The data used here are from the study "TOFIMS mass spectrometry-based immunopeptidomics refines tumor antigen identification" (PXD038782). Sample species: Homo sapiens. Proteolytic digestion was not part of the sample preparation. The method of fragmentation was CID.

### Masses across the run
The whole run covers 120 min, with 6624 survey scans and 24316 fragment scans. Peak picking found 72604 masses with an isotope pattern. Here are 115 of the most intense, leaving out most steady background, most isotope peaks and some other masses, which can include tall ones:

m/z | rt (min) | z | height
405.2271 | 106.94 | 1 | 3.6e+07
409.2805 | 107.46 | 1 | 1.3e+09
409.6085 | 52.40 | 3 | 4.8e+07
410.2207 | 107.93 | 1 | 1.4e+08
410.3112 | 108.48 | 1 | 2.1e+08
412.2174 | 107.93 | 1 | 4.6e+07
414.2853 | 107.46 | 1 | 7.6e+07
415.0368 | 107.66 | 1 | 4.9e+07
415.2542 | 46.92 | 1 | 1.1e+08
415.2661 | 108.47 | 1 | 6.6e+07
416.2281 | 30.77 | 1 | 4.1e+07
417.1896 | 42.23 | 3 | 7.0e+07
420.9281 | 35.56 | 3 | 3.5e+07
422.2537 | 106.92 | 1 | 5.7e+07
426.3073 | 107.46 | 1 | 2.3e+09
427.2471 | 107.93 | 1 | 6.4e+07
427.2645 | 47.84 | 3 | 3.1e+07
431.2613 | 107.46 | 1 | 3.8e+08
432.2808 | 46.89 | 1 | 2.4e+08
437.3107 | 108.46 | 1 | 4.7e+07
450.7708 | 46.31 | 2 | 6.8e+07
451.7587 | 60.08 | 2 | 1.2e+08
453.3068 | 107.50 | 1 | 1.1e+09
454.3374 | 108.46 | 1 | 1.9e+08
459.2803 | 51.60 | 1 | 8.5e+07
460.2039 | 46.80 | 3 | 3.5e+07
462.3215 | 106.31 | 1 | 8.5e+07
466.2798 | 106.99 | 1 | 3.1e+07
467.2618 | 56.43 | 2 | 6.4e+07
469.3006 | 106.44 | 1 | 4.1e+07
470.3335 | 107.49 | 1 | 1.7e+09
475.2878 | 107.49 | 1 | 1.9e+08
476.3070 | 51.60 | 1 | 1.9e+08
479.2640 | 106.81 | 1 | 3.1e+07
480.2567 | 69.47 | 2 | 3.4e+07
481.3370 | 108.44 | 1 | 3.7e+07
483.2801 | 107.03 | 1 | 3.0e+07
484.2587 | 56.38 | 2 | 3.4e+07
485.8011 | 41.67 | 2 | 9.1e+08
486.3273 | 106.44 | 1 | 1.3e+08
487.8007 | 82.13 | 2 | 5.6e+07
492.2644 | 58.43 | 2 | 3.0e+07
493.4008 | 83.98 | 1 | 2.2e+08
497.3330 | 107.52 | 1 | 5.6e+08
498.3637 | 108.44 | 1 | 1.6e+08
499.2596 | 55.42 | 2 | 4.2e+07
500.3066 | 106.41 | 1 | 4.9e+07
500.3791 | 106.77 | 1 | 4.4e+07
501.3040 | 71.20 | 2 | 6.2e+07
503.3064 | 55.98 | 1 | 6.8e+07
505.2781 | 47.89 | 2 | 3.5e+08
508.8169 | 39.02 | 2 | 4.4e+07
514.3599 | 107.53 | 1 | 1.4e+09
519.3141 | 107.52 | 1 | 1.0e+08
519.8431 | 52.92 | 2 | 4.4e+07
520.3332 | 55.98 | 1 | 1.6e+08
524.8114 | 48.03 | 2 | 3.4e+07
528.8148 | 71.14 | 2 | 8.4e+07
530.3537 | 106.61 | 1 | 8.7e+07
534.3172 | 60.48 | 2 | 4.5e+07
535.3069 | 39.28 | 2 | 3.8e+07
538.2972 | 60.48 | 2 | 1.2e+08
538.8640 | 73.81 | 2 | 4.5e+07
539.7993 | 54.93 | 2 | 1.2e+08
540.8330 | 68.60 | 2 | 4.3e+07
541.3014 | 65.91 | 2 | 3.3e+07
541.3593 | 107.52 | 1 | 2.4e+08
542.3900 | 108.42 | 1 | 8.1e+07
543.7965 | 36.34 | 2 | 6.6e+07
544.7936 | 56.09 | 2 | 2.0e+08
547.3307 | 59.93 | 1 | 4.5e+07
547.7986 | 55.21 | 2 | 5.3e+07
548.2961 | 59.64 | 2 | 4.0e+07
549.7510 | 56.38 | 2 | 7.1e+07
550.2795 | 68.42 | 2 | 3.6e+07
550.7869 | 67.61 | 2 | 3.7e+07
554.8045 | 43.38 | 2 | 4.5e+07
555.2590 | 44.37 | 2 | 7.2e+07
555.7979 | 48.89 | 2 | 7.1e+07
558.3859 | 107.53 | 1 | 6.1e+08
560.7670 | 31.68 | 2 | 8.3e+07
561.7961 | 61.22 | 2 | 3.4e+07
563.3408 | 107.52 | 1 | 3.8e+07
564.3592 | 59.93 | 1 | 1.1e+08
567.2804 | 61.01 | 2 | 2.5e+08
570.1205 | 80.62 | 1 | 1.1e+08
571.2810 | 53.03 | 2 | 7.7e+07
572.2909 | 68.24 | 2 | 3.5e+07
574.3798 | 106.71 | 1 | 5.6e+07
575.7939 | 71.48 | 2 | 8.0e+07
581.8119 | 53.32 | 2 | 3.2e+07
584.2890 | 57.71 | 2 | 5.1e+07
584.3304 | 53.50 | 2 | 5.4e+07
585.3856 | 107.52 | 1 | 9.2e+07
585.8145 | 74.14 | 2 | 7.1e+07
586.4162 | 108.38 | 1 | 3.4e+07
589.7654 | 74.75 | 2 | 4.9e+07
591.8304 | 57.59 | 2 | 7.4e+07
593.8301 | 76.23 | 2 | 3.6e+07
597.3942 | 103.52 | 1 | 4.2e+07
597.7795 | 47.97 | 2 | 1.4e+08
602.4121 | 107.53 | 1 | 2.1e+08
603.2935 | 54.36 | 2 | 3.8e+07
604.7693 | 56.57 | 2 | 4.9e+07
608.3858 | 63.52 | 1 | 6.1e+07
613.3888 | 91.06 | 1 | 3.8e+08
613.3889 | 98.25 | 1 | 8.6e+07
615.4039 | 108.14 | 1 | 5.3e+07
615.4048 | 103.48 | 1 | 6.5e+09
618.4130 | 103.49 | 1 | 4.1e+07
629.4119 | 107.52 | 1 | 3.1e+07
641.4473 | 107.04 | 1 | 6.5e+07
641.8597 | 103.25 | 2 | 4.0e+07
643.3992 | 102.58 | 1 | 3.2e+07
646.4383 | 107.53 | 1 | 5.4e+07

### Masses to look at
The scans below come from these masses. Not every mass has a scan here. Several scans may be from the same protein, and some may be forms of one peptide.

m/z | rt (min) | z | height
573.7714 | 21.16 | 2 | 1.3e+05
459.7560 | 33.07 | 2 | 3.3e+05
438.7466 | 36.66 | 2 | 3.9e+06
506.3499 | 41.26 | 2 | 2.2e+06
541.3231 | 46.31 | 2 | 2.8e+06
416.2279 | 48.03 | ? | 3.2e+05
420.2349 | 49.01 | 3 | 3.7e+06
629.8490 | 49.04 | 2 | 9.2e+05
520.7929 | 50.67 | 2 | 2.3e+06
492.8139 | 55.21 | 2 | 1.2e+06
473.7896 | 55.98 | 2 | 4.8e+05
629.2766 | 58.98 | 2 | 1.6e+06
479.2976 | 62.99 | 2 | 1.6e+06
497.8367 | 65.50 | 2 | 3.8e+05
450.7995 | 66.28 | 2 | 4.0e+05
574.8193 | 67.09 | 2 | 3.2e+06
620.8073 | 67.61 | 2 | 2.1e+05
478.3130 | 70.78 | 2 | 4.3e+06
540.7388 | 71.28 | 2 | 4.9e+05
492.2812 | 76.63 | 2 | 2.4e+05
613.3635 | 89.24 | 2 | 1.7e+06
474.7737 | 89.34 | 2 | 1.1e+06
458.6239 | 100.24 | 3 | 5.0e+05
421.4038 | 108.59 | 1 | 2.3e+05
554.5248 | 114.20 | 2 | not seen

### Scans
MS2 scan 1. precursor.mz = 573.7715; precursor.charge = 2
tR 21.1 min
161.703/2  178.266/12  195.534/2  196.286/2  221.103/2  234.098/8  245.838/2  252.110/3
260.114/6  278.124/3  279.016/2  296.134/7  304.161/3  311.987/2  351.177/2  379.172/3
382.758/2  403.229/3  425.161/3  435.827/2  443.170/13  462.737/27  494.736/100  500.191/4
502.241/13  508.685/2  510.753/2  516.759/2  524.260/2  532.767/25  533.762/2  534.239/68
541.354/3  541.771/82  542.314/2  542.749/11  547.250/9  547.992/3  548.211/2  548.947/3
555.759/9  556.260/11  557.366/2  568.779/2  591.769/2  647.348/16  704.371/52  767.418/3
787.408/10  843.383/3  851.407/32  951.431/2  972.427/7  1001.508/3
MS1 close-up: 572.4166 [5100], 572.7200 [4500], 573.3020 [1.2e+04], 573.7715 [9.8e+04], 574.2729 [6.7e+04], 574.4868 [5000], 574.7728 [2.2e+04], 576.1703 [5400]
Assignments: 494.74 -> y8 2+, 541.77 -> parent-CH4SO 2+, 704.37 -> y6, 851.41 -> y7, 462.74 -> y8-CH4SO 2+, 647.35 -> y5, 443.17 -> b4, 787.41 -> y7-CH4SO, 296.13 -> b3, 972.43 -> b9, 500.19 -> b5, 379.17 -> b4-CH4SO, 843.38 -> b8, 403.23 -> y3, 304.16 -> y2, 425.16 -> b4-H2O, 278.12 -> b3-H2O
Ranked matches:
  GTHM[Oxidation]GPFVER (very strong)

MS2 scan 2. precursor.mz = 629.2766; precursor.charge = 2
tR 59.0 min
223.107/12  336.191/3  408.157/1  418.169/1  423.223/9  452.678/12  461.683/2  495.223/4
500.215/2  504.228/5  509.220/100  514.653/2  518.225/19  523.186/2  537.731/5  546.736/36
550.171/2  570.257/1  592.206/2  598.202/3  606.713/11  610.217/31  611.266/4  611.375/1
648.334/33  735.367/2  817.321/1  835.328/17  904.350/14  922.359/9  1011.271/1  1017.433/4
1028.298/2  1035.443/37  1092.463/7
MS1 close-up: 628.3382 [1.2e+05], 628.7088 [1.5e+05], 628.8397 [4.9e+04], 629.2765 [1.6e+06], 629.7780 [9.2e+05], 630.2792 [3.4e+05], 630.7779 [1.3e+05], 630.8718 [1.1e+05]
Assignments: 1035.44 -> b9, 648.33 -> y6, 610.22 -> b5, 835.33 -> b7, 904.35 -> b8-H2O, 223.11 -> y2, 423.22 -> y4, 922.36 -> b8, 1092.46 -> b10, 1017.43 -> b9-H2O, 336.19 -> y3, 592.21 -> b5-H2O, 735.37 -> y7, 523.19 -> b4, 408.16 -> b3, 817.32 -> b7-H2O
Ranked matches:
  PYM[Oxidation]DSPQSIGF (very strong)

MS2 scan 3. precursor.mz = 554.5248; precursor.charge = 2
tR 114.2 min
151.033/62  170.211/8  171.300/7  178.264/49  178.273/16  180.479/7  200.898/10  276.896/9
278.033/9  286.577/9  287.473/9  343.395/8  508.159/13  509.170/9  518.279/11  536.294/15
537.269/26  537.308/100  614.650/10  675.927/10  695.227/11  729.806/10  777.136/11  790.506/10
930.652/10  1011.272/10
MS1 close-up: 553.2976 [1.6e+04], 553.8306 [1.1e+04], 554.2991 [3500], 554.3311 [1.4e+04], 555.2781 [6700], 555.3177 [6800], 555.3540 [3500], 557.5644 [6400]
Assignments: no assignments
Ranked matches: no confident match

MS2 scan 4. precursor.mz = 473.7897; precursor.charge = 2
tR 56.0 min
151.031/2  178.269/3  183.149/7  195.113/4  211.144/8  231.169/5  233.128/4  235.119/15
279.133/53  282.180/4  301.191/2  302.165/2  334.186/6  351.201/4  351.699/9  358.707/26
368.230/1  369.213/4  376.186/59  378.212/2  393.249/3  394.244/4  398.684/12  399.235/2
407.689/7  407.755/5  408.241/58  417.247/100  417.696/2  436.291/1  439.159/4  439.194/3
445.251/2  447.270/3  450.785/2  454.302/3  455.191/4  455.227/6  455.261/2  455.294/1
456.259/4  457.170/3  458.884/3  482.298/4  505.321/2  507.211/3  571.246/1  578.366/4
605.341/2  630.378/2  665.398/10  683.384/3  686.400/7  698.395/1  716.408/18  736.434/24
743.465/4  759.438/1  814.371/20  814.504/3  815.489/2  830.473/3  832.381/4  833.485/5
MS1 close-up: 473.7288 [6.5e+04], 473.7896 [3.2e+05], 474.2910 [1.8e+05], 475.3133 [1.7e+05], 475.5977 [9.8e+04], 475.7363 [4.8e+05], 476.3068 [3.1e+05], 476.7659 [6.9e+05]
Assignments: 417.25 -> y8 2+, 408.24 -> b8 2+, 358.71 -> b7 2+, 736.43 -> y7, 716.41 -> b7, 235.12 -> internal-PH, 665.40 -> y6, 211.14 -> b2, 183.15 -> a2, 334.19 -> internal-PHV, 231.17 -> y2, 833.49 -> y8, 482.30 -> b5, 369.21 -> b4, 578.37 -> y5, 282.18 -> b3, 351.20 -> b4-H2O, 454.30 -> a5, 447.27 -> y4-H2O, 399.24 -> b8-H2O 2+, 368.23 -> y3, 698.40 -> b7-H2O
Ranked matches:
  LPASIPHVI (very strong)

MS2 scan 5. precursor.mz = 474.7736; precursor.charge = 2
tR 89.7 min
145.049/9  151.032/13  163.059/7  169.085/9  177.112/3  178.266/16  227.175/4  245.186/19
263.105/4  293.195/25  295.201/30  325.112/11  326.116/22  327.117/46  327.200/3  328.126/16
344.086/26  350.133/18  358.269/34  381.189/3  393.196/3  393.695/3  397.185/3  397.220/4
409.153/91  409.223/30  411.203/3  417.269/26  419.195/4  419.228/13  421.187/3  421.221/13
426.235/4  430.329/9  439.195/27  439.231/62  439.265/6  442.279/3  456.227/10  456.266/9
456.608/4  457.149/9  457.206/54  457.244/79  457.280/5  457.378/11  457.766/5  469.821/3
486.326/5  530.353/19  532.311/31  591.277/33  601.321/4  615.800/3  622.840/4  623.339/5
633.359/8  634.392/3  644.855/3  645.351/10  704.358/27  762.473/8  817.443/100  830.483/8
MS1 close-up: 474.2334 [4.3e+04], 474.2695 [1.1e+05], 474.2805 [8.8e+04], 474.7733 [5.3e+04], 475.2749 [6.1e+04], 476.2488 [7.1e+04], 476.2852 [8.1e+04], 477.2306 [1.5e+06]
Assignments: 817.44 -> b7, 358.27 -> y3, 591.28 -> b5, 704.36 -> b6, 245.19 -> y2, 350.13 -> b3, 762.47 -> y6, 486.33 -> y4, 227.18 -> y2-H2O
Ranked matches:
  DAYLQILI (strong)
  IDSFQIIL (very weak)
The evidence is split between these peptides.
Likely also present: AYAIITALL/2 at m/z 474.79, with 417.27 -> y4, 419.23 -> b4, 530.35 -> y5, 532.31 -> b5, 633.36 -> b6

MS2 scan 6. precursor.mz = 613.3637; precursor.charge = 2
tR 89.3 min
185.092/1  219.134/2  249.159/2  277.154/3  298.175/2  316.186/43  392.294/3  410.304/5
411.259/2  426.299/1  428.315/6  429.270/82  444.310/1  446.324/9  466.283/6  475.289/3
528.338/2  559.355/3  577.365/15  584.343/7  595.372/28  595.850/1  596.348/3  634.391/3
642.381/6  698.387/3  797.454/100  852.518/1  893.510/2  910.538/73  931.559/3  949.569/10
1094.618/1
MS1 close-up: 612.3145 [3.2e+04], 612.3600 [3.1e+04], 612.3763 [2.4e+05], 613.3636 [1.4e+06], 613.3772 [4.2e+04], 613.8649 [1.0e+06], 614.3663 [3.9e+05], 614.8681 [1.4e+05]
Assignments: 797.45 -> b7, 429.27 -> y4, 910.54 -> b8, 316.19 -> y3, 949.57 -> y9, 584.34 -> b5, 642.38 -> y6, 698.39 -> b6, 277.15 -> b2, 931.56 -> y9-H2O, 634.39 -> internal-PPINVL, 249.16 -> a2, 528.34 -> y5, 219.13 -> y2, 298.18 -> y3-H2O, 893.51 -> b8-NH3, 411.26 -> y4-H2O, 852.52 -> y8, 1094.62 -> b10, 185.09 -> internal-PS
Ranked matches:
  IYPPINVLPSL (very strong)

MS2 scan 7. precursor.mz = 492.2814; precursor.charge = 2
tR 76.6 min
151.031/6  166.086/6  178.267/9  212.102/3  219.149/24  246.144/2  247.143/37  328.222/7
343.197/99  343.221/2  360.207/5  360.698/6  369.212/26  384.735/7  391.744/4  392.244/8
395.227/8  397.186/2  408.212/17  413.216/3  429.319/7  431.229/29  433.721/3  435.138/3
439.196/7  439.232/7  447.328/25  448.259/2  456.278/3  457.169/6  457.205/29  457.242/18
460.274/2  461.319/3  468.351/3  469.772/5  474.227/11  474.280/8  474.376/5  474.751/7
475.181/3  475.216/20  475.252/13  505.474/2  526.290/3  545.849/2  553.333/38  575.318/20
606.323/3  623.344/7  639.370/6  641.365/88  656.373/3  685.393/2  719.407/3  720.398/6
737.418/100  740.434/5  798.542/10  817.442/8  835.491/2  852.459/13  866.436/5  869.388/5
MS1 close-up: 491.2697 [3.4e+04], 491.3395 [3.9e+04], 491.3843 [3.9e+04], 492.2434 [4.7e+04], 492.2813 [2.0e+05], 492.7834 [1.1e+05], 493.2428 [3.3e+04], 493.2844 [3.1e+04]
Assignments: 737.42 -> y7, 343.20 -> y3, 641.37 -> b6, 553.33 -> y5, 247.14 -> b2, 431.23 -> b4, 219.15 -> a2, 852.46 -> b8, 395.23 -> internal-PSPL, 456.28 -> y4, 413.22 -> b4-H2O, 606.32 -> internal-PSPLPN, 719.41 -> y7-H2O, 212.10 -> internal-PN, 246.14 -> y2
Ranked matches:
  VFPSPLPNI (very strong)

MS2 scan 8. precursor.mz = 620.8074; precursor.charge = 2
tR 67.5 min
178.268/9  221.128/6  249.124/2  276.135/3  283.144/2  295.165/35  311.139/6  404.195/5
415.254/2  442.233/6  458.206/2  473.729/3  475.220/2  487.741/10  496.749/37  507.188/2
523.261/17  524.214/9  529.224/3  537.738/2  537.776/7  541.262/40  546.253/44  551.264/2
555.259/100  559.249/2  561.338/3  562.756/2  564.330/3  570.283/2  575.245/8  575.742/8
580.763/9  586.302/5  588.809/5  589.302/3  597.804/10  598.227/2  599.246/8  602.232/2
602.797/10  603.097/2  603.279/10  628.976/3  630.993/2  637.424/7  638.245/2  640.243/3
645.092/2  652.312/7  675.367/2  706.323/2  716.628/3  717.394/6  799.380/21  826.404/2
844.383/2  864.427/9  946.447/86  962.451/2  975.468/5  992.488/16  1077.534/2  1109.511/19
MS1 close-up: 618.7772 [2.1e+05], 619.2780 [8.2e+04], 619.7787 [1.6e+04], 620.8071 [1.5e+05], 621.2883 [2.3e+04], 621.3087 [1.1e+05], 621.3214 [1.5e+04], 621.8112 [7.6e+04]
Assignments: 555.26 -> b8 2+, 946.45 -> b7, 546.25 -> b8-H2O 2+, 496.75 -> y7 2+, 295.17 -> y2, 799.38 -> b6, 1109.51 -> b8, 992.49 -> y7, 864.43 -> y6, 524.21 -> b4, 652.31 -> b5, 221.13 -> a2, 442.23 -> y3, 717.39 -> y5, 311.14 -> internal-FY, 588.81 -> parent-CH4SO 2+, 975.47 -> y7-NH3, 586.30 -> internal-KFFY, 404.20 -> internal-QM[Oxidation]K, 276.14 -> internal-FQ, 473.73 -> b7 2+, 589.30 -> y4, 551.26 -> internal-FQM[Oxidation]K, 507.19 -> b4-NH3, 283.14 -> internal-FY-CO, 570.28 -> y8 2+, 249.12 -> b2, 458.21 -> internal-FFY
Ranked matches:
  TFQM[Oxidation]KFFYI (very strong)

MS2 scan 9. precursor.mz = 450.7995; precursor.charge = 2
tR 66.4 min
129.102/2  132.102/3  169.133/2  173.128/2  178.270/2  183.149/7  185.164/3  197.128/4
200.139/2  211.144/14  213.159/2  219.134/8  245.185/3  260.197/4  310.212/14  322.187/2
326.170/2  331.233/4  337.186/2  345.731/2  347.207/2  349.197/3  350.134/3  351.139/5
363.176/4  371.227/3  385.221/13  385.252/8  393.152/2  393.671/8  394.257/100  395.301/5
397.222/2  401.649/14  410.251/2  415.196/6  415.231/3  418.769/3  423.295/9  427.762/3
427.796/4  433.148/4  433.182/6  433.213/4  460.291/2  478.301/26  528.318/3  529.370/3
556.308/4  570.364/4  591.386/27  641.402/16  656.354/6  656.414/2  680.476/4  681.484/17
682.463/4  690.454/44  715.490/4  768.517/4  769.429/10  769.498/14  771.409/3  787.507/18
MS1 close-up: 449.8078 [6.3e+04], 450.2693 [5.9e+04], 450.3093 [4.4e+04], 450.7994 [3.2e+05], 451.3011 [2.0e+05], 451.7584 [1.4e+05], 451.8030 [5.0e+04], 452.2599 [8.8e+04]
Assignments: 394.26 -> y7 2+, 690.45 -> y6, 591.39 -> y5, 478.30 -> y4, 787.51 -> y7, 641.40 -> b6, 211.14 -> b2, 769.50 -> b7, 310.21 -> b3, 423.30 -> b4, 385.25 -> b7 2+, 183.15 -> a2, 395.30 -> a4, 570.36 -> b5, 260.20 -> y2, 331.23 -> y3, 197.13 -> internal-PV, 132.10 -> y1, 528.32 -> internal-PVIFA, 185.16 -> internal-VI-CO, 169.13 -> internal-PV-CO, 200.14 -> internal-AK, 213.16 -> internal-VI, 347.21 -> internal-FAK, 656.41 -> internal-PVIFAK, 345.73 -> y6 2+, 460.29 -> y4-H2O
Ranked matches:
  LPVIFAKI (very strong)

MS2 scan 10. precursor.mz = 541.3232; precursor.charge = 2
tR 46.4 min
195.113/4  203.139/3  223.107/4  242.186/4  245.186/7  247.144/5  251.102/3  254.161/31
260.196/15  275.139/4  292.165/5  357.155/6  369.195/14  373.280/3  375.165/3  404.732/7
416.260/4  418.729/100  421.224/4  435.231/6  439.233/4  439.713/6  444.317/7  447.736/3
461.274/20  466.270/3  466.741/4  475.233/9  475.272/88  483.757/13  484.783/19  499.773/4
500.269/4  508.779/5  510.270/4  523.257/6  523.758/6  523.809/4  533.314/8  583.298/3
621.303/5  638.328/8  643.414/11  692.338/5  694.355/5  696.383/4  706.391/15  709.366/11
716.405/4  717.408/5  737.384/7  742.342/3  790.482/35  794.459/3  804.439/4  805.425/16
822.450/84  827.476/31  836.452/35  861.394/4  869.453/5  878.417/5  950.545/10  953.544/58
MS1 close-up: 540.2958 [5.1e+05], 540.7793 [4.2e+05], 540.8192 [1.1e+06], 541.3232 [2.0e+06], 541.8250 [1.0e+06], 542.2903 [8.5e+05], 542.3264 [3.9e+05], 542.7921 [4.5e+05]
Assignments: 822.45 -> b7, 953.54 -> y8, 790.48 -> y7, 805.43 -> b7-NH3, 260.20 -> y2, 709.37 -> b6, 643.41 -> y6, 950.55 -> b8, 638.33 -> b5, 444.32 -> y4, 692.34 -> b6-NH3, 292.17 -> b2, 621.30 -> b5-NH3, 510.27 -> b4, 421.22 -> b3-H2O, 275.14 -> b2-NH3, 242.19 -> y2-H2O, 804.44 -> b7-H2O, 439.23 -> b3, 794.46 -> a7, 373.28 -> y3
Ranked matches:
  KYFAQALKL (very strong)

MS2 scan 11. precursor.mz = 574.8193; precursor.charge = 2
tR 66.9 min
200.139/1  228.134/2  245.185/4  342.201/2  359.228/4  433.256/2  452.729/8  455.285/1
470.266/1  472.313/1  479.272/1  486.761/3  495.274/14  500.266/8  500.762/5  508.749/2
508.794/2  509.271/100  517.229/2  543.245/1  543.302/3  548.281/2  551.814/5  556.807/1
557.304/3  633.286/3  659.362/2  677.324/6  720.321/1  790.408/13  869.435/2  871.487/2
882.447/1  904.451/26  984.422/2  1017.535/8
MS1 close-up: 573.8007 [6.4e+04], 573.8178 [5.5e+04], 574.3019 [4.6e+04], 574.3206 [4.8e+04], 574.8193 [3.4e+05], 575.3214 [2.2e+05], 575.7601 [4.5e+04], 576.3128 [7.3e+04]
Assignments: 509.27 -> b8 2+, 904.45 -> b7, 790.41 -> b6, 1017.54 -> b8, 452.73 -> b7 2+, 500.27 -> b8-H2O 2+, 677.32 -> b5, 500.76 -> b8-NH3 2+, 359.23 -> y3, 245.19 -> y2, 548.28 -> b4, 228.13 -> internal-IN, 433.26 -> b3, 342.20 -> y3-NH3, 455.29 -> y4-NH3, 472.31 -> y4, 200.14 -> internal-IN-CO
Ranked matches:
  RYLDEINLL (very strong)

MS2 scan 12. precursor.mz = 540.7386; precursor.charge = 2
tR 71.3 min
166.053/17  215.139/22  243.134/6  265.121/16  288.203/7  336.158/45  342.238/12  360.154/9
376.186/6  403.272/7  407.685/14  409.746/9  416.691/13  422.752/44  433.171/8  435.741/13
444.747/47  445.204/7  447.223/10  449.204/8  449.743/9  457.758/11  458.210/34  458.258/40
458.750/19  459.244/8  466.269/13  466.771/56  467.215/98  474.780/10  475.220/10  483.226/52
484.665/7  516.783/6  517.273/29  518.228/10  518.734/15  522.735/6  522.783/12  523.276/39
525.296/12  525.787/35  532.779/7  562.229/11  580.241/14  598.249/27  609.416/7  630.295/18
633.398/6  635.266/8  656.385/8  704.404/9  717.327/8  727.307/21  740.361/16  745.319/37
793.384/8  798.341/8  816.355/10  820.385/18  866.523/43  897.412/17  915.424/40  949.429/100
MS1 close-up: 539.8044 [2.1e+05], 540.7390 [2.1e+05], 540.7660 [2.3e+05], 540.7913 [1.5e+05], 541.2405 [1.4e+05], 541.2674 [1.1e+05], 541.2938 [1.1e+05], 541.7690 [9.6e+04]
Assignments: 483.23 -> y4, 336.16 -> y3, 915.42 -> b8, 745.32 -> b6, 598.25 -> b5, 727.31 -> b6-H2O, 630.30 -> y5, 897.41 -> b8-H2O, 166.05 -> y1, 265.12 -> y2, 580.24 -> b5-H2O, 816.36 -> b7, 717.33 -> y6, 798.34 -> b7-H2O, 433.17 -> b4-H2O
Ranked matches:
  EYASFFAVM[Oxidation] (very strong)

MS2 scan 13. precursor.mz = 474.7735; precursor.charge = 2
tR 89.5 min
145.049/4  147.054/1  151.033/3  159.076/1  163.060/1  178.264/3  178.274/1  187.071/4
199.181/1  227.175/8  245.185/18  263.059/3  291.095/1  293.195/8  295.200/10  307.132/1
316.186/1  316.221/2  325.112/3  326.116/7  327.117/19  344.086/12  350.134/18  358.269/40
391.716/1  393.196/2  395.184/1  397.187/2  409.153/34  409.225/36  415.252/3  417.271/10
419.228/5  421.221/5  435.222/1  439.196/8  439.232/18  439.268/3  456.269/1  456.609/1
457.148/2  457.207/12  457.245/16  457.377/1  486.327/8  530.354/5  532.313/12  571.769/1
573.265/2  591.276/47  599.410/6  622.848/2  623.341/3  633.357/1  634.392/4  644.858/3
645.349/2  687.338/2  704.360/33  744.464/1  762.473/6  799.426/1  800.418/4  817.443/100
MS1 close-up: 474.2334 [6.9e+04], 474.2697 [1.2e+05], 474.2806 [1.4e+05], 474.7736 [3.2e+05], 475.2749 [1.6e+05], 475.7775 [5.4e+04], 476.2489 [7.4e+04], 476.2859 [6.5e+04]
Same precursor as scan 5 and at about the same time. Recurring here: that scan's b3, b5, b6, b7, y2, y3, y4 and y6.
Assignments: 817.44 -> b7, 591.28 -> b5, 358.27 -> y3, 704.36 -> b6, 350.13 -> b3, 245.19 -> y2, 486.33 -> y4, 227.18 -> y2-H2O, 762.47 -> y6, 599.41 -> y5, 800.42 -> b7-NH3, 187.07 -> b2, 687.34 -> b6-NH3, 573.27 -> b5-H2O, 799.43 -> b7-H2O, 159.08 -> a2
Ranked matches:
  DAYLQILI (very strong)
Likely also present: AYAIITALL/2 at m/z 474.79, with 316.22 -> y3, 417.27 -> y4, 419.23 -> b4, 530.35 -> y5, 532.31 -> b5, 633.36 -> b6

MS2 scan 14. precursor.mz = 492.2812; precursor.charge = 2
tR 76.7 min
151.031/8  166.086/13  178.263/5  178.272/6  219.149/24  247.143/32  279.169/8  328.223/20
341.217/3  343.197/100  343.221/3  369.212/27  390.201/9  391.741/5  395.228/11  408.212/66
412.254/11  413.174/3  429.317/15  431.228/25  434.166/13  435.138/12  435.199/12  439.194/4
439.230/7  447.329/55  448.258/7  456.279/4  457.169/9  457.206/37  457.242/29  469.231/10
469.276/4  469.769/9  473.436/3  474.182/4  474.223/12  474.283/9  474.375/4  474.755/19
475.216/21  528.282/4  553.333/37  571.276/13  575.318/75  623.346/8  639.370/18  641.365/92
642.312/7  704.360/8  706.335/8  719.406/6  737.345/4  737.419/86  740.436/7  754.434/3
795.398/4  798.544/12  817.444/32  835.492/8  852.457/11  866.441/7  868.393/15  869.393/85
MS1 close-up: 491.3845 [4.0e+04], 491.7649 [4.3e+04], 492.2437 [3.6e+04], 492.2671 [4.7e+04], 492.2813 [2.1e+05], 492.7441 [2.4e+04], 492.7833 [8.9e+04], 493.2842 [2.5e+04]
The same precursor as scan 7 and at about the same time. Recurring here: scan 7's b2, b4, b6, b8, y3, y4, y5 and y7.
Assignments: 343.20 -> y3, 641.37 -> b6, 737.42 -> y7, 553.33 -> y5, 247.14 -> b2, 431.23 -> b4, 219.15 -> a2, 395.23 -> internal-PSPL, 852.46 -> b8, 719.41 -> y7-H2O, 456.28 -> y4, 528.28 -> b5
Ranked matches:
  VFPSPLPNI (very strong)

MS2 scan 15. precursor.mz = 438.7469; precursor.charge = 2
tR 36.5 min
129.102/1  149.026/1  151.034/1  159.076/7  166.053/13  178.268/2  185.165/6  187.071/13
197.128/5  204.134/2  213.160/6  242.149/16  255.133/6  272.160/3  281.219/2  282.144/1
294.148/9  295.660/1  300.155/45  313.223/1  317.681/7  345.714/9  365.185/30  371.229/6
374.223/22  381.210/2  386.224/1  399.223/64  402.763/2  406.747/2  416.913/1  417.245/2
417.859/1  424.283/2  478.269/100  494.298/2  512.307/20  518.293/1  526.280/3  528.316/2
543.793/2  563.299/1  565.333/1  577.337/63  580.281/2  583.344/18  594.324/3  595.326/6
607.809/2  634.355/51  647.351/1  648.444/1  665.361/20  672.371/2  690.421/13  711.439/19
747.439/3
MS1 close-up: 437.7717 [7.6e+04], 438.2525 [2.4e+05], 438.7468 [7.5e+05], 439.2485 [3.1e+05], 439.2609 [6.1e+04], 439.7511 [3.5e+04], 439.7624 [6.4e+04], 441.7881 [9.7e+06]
Assignments: 478.27 -> y4, 399.22 -> b4, 577.34 -> y5, 300.16 -> b3, 365.19 -> y3, 512.31 -> b5, 711.44 -> b7, 583.34 -> b6, 166.05 -> y1, 690.42 -> y6, 187.07 -> b2, 294.15 -> y2, 345.71 -> y6 2+, 159.08 -> a2, 371.23 -> a4, 213.16 -> internal-LV, 185.17 -> internal-LV-CO, 272.16 -> a3, 406.75 -> parent-CH4SO 2+, 381.21 -> b4-H2O, 494.30 -> b5-H2O, 313.22 -> internal-LAK, 282.14 -> b3-H2O, 565.33 -> b6-H2O
Ranked matches:
  DALVLAKM[Oxidation] (very strong)

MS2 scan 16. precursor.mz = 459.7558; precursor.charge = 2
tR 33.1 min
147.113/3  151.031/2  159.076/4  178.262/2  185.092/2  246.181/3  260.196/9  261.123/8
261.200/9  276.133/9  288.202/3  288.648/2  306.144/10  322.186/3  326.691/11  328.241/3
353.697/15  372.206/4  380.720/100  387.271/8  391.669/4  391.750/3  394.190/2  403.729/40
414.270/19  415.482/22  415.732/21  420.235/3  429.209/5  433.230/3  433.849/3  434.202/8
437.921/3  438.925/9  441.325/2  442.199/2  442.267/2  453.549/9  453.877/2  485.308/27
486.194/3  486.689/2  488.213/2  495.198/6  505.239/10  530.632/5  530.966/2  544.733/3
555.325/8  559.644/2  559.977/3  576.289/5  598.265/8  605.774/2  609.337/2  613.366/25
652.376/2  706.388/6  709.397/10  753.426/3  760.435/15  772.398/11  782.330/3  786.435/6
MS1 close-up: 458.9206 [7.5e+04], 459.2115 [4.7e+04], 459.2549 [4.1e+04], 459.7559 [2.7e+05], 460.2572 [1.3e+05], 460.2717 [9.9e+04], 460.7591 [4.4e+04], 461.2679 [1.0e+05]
Assignments: 380.72 -> y7 2+, 485.31 -> y5, 613.37 -> y6, 414.27 -> y4, 760.44 -> y7, 772.40 -> b8, 505.24 -> b5, 306.14 -> b3, 276.13 -> internal-FQ, 434.20 -> b4, 372.21 -> y7-NH3 2+, 159.08 -> b2, 147.11 -> y1, 246.18 -> y2, 488.21 -> b5-NH3
Ranked matches:
  SAFQAPAVK (very strong)

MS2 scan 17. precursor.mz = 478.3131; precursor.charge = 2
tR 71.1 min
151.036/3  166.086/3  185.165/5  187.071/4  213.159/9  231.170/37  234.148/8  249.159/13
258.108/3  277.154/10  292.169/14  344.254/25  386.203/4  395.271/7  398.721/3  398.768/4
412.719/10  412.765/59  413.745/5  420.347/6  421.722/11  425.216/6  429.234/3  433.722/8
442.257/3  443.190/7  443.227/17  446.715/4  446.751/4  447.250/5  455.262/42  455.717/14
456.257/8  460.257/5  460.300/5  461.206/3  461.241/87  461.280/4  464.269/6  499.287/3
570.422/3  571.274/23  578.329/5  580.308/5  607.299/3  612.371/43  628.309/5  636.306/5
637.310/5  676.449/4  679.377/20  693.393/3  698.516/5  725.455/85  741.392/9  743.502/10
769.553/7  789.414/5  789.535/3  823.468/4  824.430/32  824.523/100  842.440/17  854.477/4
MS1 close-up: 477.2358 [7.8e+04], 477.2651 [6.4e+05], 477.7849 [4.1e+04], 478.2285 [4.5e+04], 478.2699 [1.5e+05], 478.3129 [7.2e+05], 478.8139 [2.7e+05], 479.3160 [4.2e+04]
Assignments: 824.52 -> b8, 725.46 -> b7, 412.77 -> b8 2+, 612.37 -> b6, 231.17 -> y2, 344.25 -> y3, 213.16 -> y2-H2O, 769.55 -> y7, 698.52 -> y6, 187.07 -> b2, 386.20 -> b4, 499.29 -> b5, 570.42 -> y5, 258.11 -> b3
Ranked matches:
  DAAKILIVI (very strong)

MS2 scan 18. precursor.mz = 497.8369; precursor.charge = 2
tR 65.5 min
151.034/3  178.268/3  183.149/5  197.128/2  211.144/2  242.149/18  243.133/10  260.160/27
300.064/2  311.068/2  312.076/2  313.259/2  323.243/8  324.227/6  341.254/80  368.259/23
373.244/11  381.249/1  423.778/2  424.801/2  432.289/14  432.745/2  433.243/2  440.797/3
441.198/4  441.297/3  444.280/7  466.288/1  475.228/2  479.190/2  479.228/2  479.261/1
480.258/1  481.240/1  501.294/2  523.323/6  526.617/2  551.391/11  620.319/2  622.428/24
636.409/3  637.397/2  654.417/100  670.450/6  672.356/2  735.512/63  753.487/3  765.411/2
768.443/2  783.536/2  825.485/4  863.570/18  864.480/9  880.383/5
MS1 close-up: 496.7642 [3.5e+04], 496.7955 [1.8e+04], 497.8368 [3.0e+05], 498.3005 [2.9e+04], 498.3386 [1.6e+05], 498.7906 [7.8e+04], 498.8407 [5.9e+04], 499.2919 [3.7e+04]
Assignments: 654.42 -> y6, 341.25 -> b3, 735.51 -> b7, 260.16 -> y2, 622.43 -> b6, 368.26 -> b7 2+, 242.15 -> y2-H2O, 863.57 -> b8, 432.29 -> b8 2+, 551.39 -> b5, 373.24 -> y3, 243.13 -> y2-NH3, 323.24 -> b3-H2O, 444.28 -> y4, 523.32 -> internal-PIAIQ, 324.23 -> b3-NH3, 753.49 -> y7, 197.13 -> internal-VP, 637.40 -> y6-NH3, 211.14 -> b4-NH3 2+, 423.78 -> b8-NH3 2+, 313.26 -> a3, 381.25 -> internal-VPIA
Ranked matches:
  KIVPIAIQL (very strong)

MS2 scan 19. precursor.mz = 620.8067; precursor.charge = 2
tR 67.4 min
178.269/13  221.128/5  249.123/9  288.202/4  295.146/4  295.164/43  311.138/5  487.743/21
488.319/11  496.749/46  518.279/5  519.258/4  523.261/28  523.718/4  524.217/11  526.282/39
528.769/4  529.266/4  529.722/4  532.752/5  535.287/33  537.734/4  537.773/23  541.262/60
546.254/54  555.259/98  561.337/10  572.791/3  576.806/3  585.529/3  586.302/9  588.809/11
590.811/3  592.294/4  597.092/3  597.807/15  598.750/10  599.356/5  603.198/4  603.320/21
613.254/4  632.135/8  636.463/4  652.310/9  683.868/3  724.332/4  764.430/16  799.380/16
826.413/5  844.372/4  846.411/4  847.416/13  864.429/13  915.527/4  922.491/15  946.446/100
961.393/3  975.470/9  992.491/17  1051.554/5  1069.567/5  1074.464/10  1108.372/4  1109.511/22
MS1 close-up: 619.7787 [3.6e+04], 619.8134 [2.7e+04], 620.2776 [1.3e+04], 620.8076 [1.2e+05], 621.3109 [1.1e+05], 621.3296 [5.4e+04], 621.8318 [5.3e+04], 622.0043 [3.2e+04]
Same precursor as scan 8 and at about the same time. The peaks in common include that scan's b6, b7, b8, b8 2+, y2, y6, y7 and y7 2+.
Assignments: 946.45 -> b7, 555.26 -> b8 2+, 546.25 -> b8-H2O 2+, 496.75 -> y7 2+, 295.16 -> y2, 1109.51 -> b8, 992.49 -> y7, 799.38 -> b6, 864.43 -> y6, 524.22 -> b4, 588.81 -> parent-CH4SO 2+, 652.31 -> b5, 975.47 -> y7-NH3, 249.12 -> b2, 586.30 -> internal-KFFY, 221.13 -> a2, 311.14 -> internal-FY, 295.15 -> internal-FF
Ranked matches:
  TFQM[Oxidation]KFFYI (very strong)

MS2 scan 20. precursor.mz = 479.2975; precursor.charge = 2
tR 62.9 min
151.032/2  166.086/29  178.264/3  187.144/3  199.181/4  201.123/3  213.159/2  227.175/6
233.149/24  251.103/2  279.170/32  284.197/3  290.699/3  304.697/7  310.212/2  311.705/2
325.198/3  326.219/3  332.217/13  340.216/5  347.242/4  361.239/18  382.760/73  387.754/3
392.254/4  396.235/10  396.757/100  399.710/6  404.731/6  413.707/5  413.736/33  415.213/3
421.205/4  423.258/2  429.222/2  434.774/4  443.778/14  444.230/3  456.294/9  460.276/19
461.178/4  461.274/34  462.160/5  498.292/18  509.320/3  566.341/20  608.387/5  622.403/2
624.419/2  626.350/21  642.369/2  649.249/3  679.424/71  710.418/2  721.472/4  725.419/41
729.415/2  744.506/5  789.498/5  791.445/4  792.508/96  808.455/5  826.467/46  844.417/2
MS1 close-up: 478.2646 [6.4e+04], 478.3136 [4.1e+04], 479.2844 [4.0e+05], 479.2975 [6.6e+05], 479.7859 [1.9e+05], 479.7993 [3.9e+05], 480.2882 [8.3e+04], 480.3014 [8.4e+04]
Assignments: 396.76 -> b8 2+, 792.51 -> b8, 679.42 -> b7, 279.17 -> y2, 166.09 -> y1, 566.34 -> b6, 443.78 -> y8 2+, 396.24 -> b4, 227.18 -> internal-LL, 608.39 -> internal-PARGLL, 340.22 -> b7 2+, 789.50 -> y7, 392.25 -> y3, 199.18 -> internal-LL-CO, 325.20 -> internal-PAR, 284.20 -> internal-GLL, 387.75 -> b8-H2O 2+
Ranked matches:
  APARGLLLF (strong)
  PARIQLIF (very weak)
The evidence is split between these peptides.

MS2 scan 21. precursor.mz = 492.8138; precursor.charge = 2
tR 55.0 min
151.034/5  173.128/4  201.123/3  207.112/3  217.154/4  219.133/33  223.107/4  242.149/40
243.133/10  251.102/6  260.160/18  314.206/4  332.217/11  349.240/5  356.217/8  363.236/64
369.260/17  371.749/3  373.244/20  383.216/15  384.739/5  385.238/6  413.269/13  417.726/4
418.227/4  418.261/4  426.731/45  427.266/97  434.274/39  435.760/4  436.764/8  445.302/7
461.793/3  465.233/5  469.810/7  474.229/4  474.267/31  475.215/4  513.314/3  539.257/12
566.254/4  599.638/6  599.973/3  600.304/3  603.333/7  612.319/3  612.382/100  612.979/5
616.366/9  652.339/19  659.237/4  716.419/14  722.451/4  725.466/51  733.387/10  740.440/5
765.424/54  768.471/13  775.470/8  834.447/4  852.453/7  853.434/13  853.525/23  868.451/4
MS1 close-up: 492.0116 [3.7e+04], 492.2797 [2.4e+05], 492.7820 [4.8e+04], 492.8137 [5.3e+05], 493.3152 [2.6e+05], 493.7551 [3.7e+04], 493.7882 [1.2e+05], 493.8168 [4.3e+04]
Assignments: 612.38 -> b6, 427.27 -> b8 2+, 363.24 -> b7 2+, 725.47 -> b7, 242.15 -> y2-H2O, 853.53 -> b8, 373.24 -> y3, 260.16 -> y2, 369.26 -> b3, 243.13 -> y2-NH3, 616.37 -> y6, 356.22 -> y3-NH3, 173.13 -> internal-IS-CO, 418.26 -> b8-H2O 2+, 513.31 -> b5, 201.12 -> internal-IS
Ranked matches:
  RVISGVLQL (very strong)

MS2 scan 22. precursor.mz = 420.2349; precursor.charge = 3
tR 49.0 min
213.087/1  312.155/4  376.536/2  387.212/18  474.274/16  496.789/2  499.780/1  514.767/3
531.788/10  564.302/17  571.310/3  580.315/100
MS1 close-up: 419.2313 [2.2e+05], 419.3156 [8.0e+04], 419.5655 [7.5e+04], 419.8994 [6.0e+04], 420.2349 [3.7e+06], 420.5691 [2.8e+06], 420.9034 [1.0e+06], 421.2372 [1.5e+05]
Assignments: 580.32 -> y9 2+, 387.21 -> y9 3+, 564.30 -> b9 2+, 474.27 -> y7 2+, 531.79 -> y8 2+, 312.16 -> b3, 571.31 -> y9-H2O 2+, 499.78 -> b8 2+, 213.09 -> internal-PD
Ranked matches:
  VPDNRRLFEL (very strong)

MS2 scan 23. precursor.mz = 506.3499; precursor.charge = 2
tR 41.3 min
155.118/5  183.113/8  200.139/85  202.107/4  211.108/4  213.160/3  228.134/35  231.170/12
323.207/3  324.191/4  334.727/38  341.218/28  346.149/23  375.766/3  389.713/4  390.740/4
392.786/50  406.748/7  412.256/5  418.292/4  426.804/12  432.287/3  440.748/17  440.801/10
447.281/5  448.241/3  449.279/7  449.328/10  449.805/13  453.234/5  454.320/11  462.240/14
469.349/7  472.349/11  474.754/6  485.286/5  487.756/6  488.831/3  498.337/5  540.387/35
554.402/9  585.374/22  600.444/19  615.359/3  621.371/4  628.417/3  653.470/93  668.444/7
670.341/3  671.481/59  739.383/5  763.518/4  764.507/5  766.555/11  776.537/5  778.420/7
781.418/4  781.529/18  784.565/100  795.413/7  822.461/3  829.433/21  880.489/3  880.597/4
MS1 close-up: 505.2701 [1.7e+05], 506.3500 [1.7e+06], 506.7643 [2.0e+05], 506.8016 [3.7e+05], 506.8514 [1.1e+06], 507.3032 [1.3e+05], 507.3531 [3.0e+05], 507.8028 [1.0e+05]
Assignments: 784.57 -> y7, 200.14 -> a2, 671.48 -> y6, 392.79 -> y7 2+, 334.73 -> b6 2+, 228.13 -> b2, 341.22 -> b3, 600.44 -> y5, 781.53 -> b7, 231.17 -> y2, 472.35 -> y4, 440.80 -> b8 2+, 449.33 -> y8 2+, 469.35 -> internal-KKIV, 668.44 -> b6, 412.26 -> b4, 764.51 -> b7-NH3, 324.19 -> b3-NH3, 211.11 -> b2-NH3, 763.52 -> b7-H2O, 880.60 -> b8, 323.21 -> b3-H2O, 432.29 -> b8-NH3 2+, 213.16 -> y2-H2O
Ranked matches:
  NIIAKKIVL (very strong)

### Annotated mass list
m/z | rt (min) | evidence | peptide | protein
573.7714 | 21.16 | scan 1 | GTHM[Oxidation]GPFVER | EHD2
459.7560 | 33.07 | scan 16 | SAFQAPAVK | TRAM1
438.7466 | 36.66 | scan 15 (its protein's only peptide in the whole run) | DALVLAKM[Oxidation] | NMT1 (rests on one peptide)
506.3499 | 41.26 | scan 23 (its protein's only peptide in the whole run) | NIIAKKIVL | ODC1 (rests on one peptide)
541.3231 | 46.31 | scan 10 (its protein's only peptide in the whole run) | KYFAQALKL | EMC2 (rests on one peptide)
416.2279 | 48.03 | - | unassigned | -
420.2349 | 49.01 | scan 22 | VPDNRRLFEL | EHD2
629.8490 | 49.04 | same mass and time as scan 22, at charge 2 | VPDNRRLFEL | EHD2
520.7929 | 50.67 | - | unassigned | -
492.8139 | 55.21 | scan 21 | RVISGVLQL | MYH9
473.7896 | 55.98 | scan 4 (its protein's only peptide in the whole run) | LPASIPHVI | ACTR8 (rests on one peptide)
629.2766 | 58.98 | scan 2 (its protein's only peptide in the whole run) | PYM[Oxidation]DSPQSIGF | PCMT1 (rests on one peptide)
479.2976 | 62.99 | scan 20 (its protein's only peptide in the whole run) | APARGLLLF | SPAST (rests on one peptide)
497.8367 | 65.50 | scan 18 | KIVPIAIQL | ALOX5
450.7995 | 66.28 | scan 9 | LPVIFAKI | EHD2
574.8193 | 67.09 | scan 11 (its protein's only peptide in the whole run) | RYLDEINLL | GNA15 (rests on one peptide)
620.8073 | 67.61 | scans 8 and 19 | TFQM[Oxidation]KFFYI | TRAM1 (or a close relative)
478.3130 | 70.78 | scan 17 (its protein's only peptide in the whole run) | DAAKILIVI | ITGAX (rests on one peptide)
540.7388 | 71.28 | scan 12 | EYASFFAVM[Oxidation] | ATP6V0C
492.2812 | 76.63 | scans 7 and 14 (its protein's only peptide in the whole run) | VFPSPLPNI | SALL1 (rests on one peptide)
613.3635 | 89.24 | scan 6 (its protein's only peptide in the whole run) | IYPPINVLPSL | ATP6V1B1 (or a close relative) (rests on one peptide)
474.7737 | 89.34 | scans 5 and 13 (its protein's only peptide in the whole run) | DAYLQILI | OSBPL9 (rests on one peptide)
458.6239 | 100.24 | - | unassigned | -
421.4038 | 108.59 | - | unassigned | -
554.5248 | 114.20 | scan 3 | unassigned | -

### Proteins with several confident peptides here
- Scans 1, 9 and 22: 3 peptides of EH domain-containing protein 2 (EHD2, Q9NZN4). These scans cover residues 264-273, 335-342 and 416-425 of its 543 residues.
- Scans 8, 16 and 19: 2 peptides of Translocating chain-associated membrane protein 1 (TRAM1, Q15629). These scans cover residues 162-170 and 327-335 of its 374 residues. 1 of the peptides could also come from a close relative.